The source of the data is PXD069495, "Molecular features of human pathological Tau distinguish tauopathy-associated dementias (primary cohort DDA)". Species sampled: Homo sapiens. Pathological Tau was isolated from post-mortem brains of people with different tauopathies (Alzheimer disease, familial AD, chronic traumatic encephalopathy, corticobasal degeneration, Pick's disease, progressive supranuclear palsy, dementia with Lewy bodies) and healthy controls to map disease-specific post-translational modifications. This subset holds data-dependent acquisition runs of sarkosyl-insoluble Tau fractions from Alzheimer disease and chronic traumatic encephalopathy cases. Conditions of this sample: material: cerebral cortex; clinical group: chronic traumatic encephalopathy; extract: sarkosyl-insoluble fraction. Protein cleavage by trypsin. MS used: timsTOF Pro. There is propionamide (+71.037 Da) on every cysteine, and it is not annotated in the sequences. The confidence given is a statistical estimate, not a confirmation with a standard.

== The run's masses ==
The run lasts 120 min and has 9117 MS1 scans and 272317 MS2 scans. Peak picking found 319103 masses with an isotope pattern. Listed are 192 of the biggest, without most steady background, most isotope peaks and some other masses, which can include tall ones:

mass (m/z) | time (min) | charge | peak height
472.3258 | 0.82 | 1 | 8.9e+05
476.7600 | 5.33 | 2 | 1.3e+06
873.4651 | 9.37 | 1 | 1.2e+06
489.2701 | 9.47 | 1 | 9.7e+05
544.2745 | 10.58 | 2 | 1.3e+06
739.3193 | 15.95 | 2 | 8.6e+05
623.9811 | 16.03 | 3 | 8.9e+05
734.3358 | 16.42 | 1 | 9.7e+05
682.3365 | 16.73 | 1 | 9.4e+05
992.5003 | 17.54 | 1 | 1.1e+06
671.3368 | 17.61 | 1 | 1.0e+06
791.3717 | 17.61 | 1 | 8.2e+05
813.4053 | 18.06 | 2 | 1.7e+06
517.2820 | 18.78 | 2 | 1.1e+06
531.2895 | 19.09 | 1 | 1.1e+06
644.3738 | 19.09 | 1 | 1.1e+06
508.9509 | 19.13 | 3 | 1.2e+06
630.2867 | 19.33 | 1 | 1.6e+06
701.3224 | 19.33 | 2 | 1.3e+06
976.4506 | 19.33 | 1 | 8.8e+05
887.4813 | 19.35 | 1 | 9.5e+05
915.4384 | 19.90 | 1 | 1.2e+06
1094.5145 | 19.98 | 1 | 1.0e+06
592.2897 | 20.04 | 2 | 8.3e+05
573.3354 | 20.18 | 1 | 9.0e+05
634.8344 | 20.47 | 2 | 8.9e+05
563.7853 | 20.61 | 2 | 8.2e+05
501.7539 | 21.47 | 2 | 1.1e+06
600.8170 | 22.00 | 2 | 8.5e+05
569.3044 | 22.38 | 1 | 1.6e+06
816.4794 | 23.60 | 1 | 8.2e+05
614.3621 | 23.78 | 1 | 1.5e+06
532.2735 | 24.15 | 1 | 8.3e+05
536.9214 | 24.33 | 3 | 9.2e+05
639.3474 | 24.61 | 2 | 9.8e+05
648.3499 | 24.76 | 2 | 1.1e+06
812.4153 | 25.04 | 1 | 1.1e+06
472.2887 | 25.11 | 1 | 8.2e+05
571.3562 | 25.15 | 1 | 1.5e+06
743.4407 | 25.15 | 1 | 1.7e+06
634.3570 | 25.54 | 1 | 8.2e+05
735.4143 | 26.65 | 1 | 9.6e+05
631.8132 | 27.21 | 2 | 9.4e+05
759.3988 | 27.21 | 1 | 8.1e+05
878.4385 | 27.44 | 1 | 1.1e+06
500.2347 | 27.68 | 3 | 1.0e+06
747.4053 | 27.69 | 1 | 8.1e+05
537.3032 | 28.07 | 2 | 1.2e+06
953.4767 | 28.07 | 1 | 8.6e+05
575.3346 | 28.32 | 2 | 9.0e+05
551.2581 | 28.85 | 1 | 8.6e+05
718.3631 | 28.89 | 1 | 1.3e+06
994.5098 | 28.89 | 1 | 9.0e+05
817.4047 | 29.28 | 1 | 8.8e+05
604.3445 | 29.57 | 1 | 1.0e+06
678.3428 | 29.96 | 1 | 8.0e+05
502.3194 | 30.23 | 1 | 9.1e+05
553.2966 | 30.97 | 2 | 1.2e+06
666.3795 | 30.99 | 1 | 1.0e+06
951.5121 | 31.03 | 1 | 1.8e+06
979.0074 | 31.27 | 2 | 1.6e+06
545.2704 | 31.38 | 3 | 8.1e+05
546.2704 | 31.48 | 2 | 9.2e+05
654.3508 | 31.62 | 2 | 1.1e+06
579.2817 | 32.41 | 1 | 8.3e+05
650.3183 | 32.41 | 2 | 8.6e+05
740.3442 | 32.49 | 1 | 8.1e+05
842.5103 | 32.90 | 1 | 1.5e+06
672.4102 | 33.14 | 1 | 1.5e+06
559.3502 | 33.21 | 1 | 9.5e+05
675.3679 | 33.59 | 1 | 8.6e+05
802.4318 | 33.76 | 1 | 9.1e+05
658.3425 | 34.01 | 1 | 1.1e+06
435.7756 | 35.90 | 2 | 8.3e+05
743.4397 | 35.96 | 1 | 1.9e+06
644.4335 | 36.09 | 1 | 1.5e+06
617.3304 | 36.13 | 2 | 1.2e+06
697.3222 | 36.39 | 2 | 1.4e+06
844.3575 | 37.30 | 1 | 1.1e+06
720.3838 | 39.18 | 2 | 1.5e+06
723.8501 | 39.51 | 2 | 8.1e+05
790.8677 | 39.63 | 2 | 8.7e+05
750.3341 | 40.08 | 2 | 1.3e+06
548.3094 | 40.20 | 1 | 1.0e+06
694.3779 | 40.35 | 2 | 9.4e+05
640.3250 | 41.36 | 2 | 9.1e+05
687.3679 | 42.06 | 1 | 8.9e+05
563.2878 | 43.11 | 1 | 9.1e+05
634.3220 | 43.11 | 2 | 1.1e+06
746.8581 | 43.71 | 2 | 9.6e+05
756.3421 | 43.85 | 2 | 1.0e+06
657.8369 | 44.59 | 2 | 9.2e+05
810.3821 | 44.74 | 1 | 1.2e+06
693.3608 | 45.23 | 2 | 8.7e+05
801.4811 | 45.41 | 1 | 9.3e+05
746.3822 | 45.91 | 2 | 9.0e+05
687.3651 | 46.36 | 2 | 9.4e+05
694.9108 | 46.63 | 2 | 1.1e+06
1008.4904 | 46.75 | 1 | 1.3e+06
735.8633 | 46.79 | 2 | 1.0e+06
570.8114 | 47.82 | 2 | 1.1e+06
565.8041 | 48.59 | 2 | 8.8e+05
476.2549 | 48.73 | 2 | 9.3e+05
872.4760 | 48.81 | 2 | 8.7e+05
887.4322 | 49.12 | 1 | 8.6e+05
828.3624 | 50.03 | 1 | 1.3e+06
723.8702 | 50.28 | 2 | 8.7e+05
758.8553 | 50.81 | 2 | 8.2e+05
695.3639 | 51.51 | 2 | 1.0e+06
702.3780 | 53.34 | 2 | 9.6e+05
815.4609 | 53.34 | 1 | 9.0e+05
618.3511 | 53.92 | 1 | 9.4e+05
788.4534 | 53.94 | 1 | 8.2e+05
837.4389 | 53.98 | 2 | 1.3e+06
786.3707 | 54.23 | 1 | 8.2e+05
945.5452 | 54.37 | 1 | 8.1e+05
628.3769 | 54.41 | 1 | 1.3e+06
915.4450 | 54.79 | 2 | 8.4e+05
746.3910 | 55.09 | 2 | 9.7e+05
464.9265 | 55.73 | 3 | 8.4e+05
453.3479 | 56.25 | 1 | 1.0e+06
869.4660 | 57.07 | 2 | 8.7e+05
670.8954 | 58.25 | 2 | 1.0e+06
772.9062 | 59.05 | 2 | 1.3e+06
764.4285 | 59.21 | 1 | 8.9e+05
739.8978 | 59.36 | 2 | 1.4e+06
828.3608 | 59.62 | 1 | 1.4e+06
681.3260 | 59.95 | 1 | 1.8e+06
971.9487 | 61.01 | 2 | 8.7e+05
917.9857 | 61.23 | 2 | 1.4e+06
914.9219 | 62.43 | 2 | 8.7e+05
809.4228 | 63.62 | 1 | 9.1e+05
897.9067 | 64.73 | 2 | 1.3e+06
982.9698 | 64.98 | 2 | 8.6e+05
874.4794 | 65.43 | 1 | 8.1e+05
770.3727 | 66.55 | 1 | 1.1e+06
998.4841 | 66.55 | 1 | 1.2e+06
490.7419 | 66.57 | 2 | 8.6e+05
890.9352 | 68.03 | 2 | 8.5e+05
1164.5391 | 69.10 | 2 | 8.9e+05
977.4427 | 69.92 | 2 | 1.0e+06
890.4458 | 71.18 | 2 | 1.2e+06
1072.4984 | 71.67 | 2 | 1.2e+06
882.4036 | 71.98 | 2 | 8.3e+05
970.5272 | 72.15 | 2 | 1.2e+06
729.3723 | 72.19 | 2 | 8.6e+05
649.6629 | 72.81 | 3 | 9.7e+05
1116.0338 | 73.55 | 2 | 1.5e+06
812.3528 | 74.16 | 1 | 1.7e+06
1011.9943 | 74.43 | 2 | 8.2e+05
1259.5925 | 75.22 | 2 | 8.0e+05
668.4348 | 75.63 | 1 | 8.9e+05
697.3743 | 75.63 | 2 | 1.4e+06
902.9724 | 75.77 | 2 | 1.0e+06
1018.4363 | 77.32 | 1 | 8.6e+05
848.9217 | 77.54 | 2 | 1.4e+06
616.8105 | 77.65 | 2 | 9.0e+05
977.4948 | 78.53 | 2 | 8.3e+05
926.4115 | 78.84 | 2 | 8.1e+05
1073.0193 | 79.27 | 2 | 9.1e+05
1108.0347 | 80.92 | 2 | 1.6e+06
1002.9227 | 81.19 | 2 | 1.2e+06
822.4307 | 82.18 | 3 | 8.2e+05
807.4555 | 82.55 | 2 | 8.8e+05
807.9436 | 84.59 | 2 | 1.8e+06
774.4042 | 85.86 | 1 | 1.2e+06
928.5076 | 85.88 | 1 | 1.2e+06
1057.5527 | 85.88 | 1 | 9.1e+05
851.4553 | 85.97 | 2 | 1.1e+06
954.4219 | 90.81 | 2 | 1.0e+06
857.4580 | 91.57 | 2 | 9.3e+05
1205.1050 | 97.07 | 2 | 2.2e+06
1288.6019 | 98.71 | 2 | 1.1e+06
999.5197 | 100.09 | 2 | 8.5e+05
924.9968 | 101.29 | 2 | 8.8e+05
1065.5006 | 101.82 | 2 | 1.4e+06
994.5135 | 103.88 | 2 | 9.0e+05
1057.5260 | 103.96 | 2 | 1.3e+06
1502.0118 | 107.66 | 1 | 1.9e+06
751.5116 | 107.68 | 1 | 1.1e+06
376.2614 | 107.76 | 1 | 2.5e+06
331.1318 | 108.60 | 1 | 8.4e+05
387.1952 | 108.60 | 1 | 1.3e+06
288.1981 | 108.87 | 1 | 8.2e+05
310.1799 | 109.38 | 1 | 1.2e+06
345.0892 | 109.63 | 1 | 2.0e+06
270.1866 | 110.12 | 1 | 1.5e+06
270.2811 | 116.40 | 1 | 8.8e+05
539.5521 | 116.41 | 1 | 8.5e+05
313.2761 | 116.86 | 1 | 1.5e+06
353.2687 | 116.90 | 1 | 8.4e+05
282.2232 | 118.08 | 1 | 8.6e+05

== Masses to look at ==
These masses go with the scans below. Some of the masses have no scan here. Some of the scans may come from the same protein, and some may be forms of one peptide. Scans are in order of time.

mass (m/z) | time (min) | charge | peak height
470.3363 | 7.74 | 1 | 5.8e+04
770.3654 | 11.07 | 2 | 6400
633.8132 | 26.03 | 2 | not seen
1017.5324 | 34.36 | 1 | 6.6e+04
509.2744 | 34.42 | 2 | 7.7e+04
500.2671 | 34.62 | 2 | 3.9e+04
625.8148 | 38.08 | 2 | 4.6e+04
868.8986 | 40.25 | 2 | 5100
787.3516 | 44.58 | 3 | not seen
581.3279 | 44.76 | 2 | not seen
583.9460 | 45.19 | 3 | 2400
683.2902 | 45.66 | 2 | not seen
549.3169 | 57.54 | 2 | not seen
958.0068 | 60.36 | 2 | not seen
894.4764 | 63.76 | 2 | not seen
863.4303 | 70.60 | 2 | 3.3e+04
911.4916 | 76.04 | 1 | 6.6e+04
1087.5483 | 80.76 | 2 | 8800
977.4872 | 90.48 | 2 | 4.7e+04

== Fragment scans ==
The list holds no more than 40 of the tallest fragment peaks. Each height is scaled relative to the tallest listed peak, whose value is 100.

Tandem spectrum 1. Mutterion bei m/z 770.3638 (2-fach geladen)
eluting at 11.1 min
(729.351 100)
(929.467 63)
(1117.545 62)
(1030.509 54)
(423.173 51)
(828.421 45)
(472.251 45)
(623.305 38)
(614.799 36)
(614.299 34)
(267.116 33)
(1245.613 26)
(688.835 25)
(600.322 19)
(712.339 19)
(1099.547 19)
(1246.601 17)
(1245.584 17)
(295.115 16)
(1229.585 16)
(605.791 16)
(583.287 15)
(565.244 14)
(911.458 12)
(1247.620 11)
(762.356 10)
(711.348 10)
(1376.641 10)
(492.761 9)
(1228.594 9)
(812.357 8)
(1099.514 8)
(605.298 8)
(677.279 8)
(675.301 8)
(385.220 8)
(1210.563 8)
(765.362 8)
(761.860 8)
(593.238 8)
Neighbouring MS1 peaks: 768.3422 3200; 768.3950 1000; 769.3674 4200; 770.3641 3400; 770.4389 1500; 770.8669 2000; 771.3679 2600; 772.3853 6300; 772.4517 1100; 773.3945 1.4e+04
Putative IDs:
1. YMQSTTVEQSHTK 0.99
Annotated peaks: 267.12 a2, 295.12 b2, 385.22 y3, 423.17 b3, 472.25 y4, 583.29 y5-NH3, 593.24 b5-H2O, 600.32 y5, 614.30 y11-H2O 2+, 614.80 y11-NH3 2+, 623.31 y11 2+, 688.84 y12 2+, 711.35 y6-H2O, 712.34 y6-NH3, 729.35 y6, 761.86 precursor-NH3 2+, 762.36 precursor-NH3 2+ isotope, 828.42 y7, 911.46 y8-H2O, 929.47 y8, 1030.51 y9, 1099.55 y10-H2O, 1117.55 y10, 1228.59 y11-NH3, 1245.61 y11, 1376.64 y12

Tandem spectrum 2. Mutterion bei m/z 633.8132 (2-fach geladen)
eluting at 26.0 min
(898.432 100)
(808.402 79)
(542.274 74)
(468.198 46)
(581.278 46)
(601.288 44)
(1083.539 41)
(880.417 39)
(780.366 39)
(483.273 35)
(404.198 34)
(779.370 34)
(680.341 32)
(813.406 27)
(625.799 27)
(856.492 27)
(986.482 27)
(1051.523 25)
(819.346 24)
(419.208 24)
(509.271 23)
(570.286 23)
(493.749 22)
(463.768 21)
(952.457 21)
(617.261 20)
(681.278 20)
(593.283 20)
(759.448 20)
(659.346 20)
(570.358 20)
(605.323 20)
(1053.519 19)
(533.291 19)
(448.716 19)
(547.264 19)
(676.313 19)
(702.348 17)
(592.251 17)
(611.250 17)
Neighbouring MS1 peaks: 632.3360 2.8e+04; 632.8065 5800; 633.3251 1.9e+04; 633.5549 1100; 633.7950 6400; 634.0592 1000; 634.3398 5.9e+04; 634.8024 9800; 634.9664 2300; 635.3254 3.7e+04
Putative IDs:
1. NTSGVQVICM(+15.99)K 0.99
Annotated peaks: 404.20 y3-CH4SO, 468.20 y3, 581.28 y4, 680.34 y5, 808.40 y6, 1051.52 y9

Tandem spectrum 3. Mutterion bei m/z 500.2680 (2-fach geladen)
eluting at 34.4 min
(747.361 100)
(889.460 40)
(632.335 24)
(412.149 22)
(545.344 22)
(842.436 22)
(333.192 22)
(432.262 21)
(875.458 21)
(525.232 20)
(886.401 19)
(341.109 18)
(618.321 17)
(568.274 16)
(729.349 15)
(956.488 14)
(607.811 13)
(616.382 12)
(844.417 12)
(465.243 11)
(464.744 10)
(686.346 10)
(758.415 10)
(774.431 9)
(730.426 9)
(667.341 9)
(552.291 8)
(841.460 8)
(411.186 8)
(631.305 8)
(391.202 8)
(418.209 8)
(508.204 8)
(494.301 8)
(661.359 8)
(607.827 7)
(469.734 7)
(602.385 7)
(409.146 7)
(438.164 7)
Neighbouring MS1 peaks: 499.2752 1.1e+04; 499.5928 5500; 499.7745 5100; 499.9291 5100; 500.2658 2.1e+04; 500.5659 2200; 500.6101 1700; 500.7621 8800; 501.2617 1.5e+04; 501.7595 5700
Putative IDs:
1. AS(-18.01)ENAIVWK 0.65
2. ASE(-18.01)NAIVWK 0.25
Same sequence; the site is what is uncertain.
Annotated peaks for the leading candidate: 333.19 y2, 432.26 y3, 438.16 b5-NH3, 464.74 y8 2+, 465.24 y8 2+ isotope, 545.34 y4, 568.27 b6, 616.38 y5, 667.34 b7, 730.43 y6, 841.46 y7-H2O, 842.44 y7-NH3

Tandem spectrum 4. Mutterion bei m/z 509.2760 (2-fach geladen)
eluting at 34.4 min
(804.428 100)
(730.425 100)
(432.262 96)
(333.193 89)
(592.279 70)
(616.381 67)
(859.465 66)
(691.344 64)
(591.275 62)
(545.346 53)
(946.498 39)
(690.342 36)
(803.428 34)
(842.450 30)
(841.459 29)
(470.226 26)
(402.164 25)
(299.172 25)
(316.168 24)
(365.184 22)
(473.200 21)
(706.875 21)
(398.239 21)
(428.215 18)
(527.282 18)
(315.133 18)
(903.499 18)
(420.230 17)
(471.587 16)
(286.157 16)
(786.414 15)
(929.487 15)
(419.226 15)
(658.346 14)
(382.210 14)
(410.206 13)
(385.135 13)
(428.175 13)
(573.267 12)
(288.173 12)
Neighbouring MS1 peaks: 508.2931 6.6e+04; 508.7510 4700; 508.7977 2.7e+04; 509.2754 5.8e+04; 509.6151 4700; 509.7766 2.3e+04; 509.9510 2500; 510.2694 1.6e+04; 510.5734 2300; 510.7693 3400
Putative IDs:
1. ASENAIVWK 0.99
Annotated peaks: 286.16 int VW, 299.17 int NAI, 315.13 int ENA, 316.17 y2-NH3, 333.19 y2, 385.14 b4-NH3, 398.24 int NAIV, 402.16 b4, 428.22 int ENAI, 432.26 y3, 473.20 b5, 545.35 y4, 616.38 y5, 730.43 y6, 841.46 y7-H2O, 842.45 y7-NH3, 859.47 y7, 946.50 y8

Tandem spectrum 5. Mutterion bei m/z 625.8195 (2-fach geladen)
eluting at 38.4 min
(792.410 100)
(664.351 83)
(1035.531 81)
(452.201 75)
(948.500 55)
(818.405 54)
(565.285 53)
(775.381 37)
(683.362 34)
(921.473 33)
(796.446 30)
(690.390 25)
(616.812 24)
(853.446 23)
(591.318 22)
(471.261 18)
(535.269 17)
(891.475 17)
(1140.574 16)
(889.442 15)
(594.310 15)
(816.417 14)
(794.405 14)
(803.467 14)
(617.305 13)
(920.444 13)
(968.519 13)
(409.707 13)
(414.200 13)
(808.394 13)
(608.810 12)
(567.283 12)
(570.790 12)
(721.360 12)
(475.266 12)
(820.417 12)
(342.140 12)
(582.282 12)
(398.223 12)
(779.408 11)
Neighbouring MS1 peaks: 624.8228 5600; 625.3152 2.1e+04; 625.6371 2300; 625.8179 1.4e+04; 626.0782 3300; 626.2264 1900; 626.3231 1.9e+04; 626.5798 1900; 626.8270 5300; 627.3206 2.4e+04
Relative to scan 2, this peptide measures about 15.99 Da lighter. Moved by the same mass: that scan's y3 to 452.20, y4 to 565.29, y5 to 664.35, y6 to 792.41, y9 to 1035.53.
Putative IDs:
1. NTSGVQVICMK 0.99
Annotated peaks: 342.14 b4-H2O, 452.20 y3, 565.29 y4, 616.81 precursor-H2O 2+, 617.31 precursor-NH3 2+, 664.35 y5, 775.38 y6-NH3, 792.41 y6, 891.48 y7, 948.50 y8, 1035.53 y9

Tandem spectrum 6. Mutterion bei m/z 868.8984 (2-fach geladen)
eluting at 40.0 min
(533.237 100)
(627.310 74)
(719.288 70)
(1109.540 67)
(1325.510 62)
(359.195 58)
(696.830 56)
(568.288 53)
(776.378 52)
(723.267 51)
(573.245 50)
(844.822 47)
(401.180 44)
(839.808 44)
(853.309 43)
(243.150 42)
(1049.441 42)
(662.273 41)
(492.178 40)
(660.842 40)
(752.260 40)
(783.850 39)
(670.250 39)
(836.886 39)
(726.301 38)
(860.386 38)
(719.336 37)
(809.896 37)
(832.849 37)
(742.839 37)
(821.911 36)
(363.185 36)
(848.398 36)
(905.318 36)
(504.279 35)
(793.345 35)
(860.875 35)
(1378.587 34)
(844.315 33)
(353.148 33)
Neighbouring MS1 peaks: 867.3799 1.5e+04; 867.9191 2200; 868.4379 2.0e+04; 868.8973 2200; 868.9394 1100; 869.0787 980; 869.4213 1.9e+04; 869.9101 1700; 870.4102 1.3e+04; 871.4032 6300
Putative IDs:
1. GLIQEM(+15.99)SGDASVCPDK 0.90
Annotated peaks: 359.20 y3, 533.24 y4, 719.34 y6, 783.85 y14 2+, 860.39 precursor-NH3 2+, 1049.44 y10, 1325.51 y12, 1378.59 b13

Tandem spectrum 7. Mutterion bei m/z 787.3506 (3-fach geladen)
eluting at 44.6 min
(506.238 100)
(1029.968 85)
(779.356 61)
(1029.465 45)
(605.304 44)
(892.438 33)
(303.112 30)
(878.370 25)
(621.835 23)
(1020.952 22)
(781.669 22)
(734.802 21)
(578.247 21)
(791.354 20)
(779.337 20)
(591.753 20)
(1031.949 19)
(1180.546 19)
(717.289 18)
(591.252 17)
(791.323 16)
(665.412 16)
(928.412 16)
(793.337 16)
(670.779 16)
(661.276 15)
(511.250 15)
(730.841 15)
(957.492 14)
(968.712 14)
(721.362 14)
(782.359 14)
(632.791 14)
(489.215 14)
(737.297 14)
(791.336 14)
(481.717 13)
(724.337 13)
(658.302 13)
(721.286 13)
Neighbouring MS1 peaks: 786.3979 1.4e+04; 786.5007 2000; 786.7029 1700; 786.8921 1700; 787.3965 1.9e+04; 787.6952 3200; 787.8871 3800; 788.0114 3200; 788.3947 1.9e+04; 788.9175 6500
Putative IDs:
1. CQPNEHNCLGTELCVPM(+15.99)SR 0.90
Annotated peaks: 303.11 b2, 489.22 y4-NH3, 506.24 y4, 511.25 y8 2+, 591.25 b9 2+, 591.75 b9 2+ isotope, 605.30 y5, 661.28 b11-H2O 2+, 734.80 b12 2+, 779.36 y6, 781.67 precursor-NH3 3+, 782.36 y13-NH3 2+, 791.34 b13 2+, 878.37 b14 2+, 892.44 y7, 1020.95 y17-NH3 2+, 1029.47 y17 2+, 1029.97 y17 2+ isotope

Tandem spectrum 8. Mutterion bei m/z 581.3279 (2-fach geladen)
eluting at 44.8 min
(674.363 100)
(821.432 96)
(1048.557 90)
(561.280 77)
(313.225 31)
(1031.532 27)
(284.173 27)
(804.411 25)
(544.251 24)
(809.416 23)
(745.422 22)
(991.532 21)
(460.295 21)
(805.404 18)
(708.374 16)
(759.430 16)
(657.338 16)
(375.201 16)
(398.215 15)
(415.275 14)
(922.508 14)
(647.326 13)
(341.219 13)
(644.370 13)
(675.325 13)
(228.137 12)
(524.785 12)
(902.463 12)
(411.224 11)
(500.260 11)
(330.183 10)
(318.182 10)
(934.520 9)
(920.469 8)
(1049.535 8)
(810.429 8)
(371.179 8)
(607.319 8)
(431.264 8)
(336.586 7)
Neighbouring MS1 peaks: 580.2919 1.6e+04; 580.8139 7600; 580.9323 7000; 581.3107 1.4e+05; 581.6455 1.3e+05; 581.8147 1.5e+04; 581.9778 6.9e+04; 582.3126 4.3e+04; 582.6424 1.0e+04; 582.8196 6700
Putative IDs:
1. IGGLFIYNHK 0.99
Annotated peaks: 228.14 b3, 284.17 y2, 313.23 a4, 318.18 int GLF, 341.22 b4, 375.20 int GGLF, 398.22 y3, 411.22 y6 2+, 431.26 int GLFI, 524.79 y9 2+, 544.25 y4-NH3, 561.28 y4, 657.34 y5-NH3, 674.36 y5, 804.41 y6-NH3, 821.43 y6, 934.52 y7, 991.53 y8, 1031.53 y9-NH3, 1048.56 y9

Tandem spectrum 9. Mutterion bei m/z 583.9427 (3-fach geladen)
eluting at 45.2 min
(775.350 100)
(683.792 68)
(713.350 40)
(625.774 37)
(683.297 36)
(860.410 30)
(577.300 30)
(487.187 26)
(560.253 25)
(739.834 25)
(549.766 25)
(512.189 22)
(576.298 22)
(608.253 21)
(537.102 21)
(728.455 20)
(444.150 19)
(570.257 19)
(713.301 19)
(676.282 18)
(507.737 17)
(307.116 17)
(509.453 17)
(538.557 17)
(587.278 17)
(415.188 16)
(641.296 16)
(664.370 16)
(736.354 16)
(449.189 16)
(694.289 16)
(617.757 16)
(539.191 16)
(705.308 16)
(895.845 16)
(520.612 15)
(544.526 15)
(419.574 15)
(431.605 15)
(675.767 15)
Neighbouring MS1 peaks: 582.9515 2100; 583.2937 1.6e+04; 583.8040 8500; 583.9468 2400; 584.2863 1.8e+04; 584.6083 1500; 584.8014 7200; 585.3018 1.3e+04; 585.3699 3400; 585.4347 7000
Putative IDs:
1. SIAIDDCTFHQCVR 0.99
Annotated peaks: 576.30 y4, 625.77 y9 2+, 683.30 y10 2+, 713.35 y5, 739.83 y11 2+, 775.35 y12 2+, 860.41 y6

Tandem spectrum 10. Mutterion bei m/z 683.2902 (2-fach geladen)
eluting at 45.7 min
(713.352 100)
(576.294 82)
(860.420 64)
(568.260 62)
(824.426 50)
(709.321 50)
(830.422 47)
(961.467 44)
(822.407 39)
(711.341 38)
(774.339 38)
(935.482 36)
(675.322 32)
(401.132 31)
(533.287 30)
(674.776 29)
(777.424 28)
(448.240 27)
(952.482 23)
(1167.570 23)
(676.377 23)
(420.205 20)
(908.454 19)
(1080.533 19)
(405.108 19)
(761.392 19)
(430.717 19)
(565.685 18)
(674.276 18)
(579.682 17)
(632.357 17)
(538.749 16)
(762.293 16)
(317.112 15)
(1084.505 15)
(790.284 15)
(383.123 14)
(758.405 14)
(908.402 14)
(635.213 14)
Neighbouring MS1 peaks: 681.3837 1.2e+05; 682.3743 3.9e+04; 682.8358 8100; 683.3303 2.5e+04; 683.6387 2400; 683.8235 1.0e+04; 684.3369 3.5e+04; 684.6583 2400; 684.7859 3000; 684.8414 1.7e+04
Relative to scan 9, this peptide measures about 384.24 Da lighter. Recurring here: scan 9's y4, y5 and y6.
Putative IDs:
1. DDCTFHQCVR 0.99
Annotated peaks: 405.11 b3, 430.72 y6 2+, 568.26 y8 2+, 576.29 y4, 635.21 b5-H2O, 674.28 precursor-H2O 2+, 674.78 precursor-NH3 2+, 713.35 y5, 762.29 a6, 790.28 b6, 860.42 y6, 961.47 y7

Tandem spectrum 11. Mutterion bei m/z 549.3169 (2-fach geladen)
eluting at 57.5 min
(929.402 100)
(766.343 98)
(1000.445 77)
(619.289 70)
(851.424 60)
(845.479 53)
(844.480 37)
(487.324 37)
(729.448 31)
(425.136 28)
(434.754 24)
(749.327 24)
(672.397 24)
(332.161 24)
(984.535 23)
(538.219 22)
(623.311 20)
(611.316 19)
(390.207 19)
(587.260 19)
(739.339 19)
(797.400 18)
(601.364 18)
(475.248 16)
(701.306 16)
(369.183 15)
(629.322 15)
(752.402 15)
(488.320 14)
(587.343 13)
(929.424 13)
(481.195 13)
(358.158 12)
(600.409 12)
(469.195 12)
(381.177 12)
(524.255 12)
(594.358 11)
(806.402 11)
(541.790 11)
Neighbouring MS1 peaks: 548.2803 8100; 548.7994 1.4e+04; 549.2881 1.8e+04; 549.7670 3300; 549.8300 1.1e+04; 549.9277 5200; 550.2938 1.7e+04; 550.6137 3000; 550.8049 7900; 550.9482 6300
Putative IDs:
1. (-17.03)-QEKELLNLK 0.90
Annotated peaks: 369.18 b3, 481.20 b4-NH3, 487.32 y4, 600.41 y5, 611.32 b5, 729.45 y6

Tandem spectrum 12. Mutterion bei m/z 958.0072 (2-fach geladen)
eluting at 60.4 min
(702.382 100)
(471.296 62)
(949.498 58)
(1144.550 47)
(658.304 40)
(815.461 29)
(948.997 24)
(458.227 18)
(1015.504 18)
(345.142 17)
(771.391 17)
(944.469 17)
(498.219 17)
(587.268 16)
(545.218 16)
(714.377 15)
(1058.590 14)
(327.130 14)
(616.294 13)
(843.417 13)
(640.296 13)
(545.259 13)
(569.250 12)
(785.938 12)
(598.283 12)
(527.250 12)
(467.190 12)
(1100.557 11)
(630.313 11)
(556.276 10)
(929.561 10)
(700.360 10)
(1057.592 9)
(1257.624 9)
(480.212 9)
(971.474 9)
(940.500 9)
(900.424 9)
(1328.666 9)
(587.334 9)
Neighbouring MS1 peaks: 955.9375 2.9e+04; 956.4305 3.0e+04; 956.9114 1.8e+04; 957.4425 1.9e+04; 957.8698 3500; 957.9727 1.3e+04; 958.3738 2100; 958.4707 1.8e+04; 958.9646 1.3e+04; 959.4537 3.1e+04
Putative IDs:
1. ESQISAEIELLPTNDKK 0.90
Annotated peaks: 327.13 b3-H2O, 345.14 b3, 458.23 b4, 527.25 b5-H2O, 545.26 b5, 556.28 int PTNDK, 598.28 b6-H2O, 616.29 b6, 702.38 y6, 785.94 y14 2+, 815.46 y7, 949.00 precursor-H2O 2+, 949.50 precursor-NH3 2+, 1057.59 y9, 1100.56 b10

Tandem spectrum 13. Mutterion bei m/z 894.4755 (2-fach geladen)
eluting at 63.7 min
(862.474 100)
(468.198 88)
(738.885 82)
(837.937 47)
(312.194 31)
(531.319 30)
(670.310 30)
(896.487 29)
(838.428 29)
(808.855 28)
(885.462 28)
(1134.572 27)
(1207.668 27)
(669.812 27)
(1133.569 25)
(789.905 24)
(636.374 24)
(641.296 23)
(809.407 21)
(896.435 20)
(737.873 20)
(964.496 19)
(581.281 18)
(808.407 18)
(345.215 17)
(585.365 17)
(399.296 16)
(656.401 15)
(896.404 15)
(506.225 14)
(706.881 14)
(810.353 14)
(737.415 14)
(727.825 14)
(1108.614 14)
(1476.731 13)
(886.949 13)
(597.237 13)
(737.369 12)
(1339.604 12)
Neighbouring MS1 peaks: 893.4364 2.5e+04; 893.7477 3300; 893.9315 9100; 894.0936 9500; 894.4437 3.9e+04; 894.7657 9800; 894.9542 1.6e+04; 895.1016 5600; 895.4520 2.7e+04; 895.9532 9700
Against scan 2, this peptide measures about 521.32 Da heavier. Recurring here: that scan's y3, y4 and y6.
Putative IDs:
1. IPTPLNTSGVQVICM(+15.99)K 0.99
Annotated peaks: 312.19 b3, 468.20 y3, 581.28 y4, 636.37 b6, 706.88 y13-CH4SO 2+, 737.42 b7, 738.89 y13 2+, 808.41 y6, 837.94 y15 2+, 862.47 precursor-CH4SO 2+, 885.46 precursor-H2O 2+, 964.50 y8, 1108.61 b11, 1134.57 y10-H2O, 1207.67 b12, 1476.73 y13

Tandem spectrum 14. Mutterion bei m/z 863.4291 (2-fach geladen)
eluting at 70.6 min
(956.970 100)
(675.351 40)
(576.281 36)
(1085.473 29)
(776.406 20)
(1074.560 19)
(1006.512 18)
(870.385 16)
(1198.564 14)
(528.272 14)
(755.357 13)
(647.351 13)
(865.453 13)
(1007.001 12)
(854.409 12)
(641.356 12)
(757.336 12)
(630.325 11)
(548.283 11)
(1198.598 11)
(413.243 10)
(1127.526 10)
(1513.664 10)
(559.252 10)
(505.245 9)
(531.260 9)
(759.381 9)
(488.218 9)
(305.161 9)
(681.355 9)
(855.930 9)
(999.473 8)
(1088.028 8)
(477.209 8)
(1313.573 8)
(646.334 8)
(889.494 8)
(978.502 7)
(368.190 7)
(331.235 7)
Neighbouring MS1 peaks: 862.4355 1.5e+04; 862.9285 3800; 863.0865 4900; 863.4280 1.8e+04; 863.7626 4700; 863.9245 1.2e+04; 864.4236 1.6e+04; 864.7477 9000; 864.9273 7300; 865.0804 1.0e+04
Putative IDs:
1. LVAEDLSQDCFWTK 0.90
Annotated peaks: 413.24 b4, 528.27 b5, 641.36 b6, 755.36 y5, 757.34 y12 2+, 854.41 precursor-H2O 2+, 870.39 y6, 1085.47 y8, 1127.53 b10-H2O, 1198.56 y9, 1313.57 y10, 1513.66 y12

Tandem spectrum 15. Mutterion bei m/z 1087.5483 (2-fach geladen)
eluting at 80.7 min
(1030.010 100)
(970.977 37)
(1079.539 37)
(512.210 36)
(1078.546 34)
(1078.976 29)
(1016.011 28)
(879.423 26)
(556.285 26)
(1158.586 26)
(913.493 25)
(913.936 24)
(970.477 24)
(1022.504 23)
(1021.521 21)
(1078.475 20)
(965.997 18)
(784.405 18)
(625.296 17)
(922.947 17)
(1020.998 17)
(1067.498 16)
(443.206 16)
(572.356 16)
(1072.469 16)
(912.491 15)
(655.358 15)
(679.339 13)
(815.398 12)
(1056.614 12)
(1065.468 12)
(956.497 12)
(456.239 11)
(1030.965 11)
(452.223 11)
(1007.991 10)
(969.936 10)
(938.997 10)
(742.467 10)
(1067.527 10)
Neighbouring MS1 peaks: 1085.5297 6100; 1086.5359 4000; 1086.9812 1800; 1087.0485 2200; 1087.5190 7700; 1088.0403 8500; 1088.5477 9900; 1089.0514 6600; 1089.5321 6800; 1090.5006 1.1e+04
Putative IDs:
1. AGLGAWVEKPTEQDQFSLTP 0.90
Annotated peaks: 556.29 b6, 655.36 b7, 784.41 b8, 879.42 b16 2+, 912.49 b9, 913.94 b17-H2O 2+, 922.95 b17 2+, 970.48 b18-H2O 2+, 970.98 b18-NH3 2+, 1021.00 b19-H2O 2+, 1030.01 b19 2+, 1078.55 precursor-H2O 2+

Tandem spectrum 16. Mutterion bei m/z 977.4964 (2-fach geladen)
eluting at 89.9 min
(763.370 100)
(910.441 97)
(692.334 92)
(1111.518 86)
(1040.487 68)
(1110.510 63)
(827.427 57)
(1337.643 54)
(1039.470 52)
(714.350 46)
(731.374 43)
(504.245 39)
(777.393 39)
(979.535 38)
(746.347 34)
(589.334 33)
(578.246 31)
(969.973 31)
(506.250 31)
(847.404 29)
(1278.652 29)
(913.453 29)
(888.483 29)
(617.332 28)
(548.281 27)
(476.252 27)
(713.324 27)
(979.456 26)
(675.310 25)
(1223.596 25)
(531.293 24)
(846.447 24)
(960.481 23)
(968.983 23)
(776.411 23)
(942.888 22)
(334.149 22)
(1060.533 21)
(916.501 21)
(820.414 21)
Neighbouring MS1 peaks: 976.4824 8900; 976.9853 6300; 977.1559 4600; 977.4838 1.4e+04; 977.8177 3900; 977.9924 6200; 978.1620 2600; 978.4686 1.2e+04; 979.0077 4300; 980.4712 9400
Putative IDs:
1. LGFADLNLAEFAGSGNTTR 0.99
Annotated peaks: 476.25 a5, 504.25 b5, 548.28 y5, 589.33 a6, 617.33 b6, 675.31 y7-NH3, 692.33 y7, 714.35 b7-NH3, 731.37 b7, 746.35 y8-NH3, 763.37 y8, 827.43 b8-NH3, 910.44 y9, 968.98 precursor-NH3 2+, 1039.47 y10, 1110.51 y11, 1111.52 y11 isotope, 1223.60 y12, 1337.64 y13

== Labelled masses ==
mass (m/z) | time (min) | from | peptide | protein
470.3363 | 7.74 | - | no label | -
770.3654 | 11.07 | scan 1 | YMQSTTVEQSHTK | SEMA4D
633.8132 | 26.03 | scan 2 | NTSGVQVICM(+15.99)K | AP2M1
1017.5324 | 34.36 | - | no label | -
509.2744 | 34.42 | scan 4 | ASENAIVWK | AP2M1
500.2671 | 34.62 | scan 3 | AS(-18.01)ENAIVWK (site uncertain) | AP2M1
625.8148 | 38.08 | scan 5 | NTSGVQVICMK | AP2M1
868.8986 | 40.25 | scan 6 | GLIQEM(+15.99)SGDASVCPDK | SEMA4D
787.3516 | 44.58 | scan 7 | CQPNEHNCLGTELCVPM(+15.99)SR | LRP1
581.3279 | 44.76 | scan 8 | IGGLFIYNHK | AP2M1
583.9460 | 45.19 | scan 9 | SIAIDDCTFHQCVR | AP2M1
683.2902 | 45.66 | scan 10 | DDCTFHQCVR | AP2M1
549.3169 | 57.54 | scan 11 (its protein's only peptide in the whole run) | (-17.03)-QEKELLNLK | LTV1 (rests on one peptide)
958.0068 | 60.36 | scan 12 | ESQISAEIELLPTNDKK | AP2M1
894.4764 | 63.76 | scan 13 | IPTPLNTSGVQVICM(+15.99)K | AP2M1
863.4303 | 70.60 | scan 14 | LVAEDLSQDCFWTK | DIAPH1
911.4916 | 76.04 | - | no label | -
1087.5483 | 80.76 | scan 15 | AGLGAWVEKPTEQDQFSLTP | ADARB1
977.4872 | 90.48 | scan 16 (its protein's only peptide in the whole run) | LGFADLNLAEFAGSGNTTR | EEIG2 (rests on one peptide)

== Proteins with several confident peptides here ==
- Scans 1 and 6: 2 peptides of Semaphorin-4D (SEMA4D, Q92854). These scans cover residues 342-354 and 541-556 of its 862 residues.
- Scans 2, 3, 4, 5, 8, 9, 10, 12 and 13: 7 peptides of AP-2 complex subunit mu (AP2M1, Q96CW1). These scans cover residues 2-11, 240-253, 324-339, 346-354 and 363-379 of its 435 residues.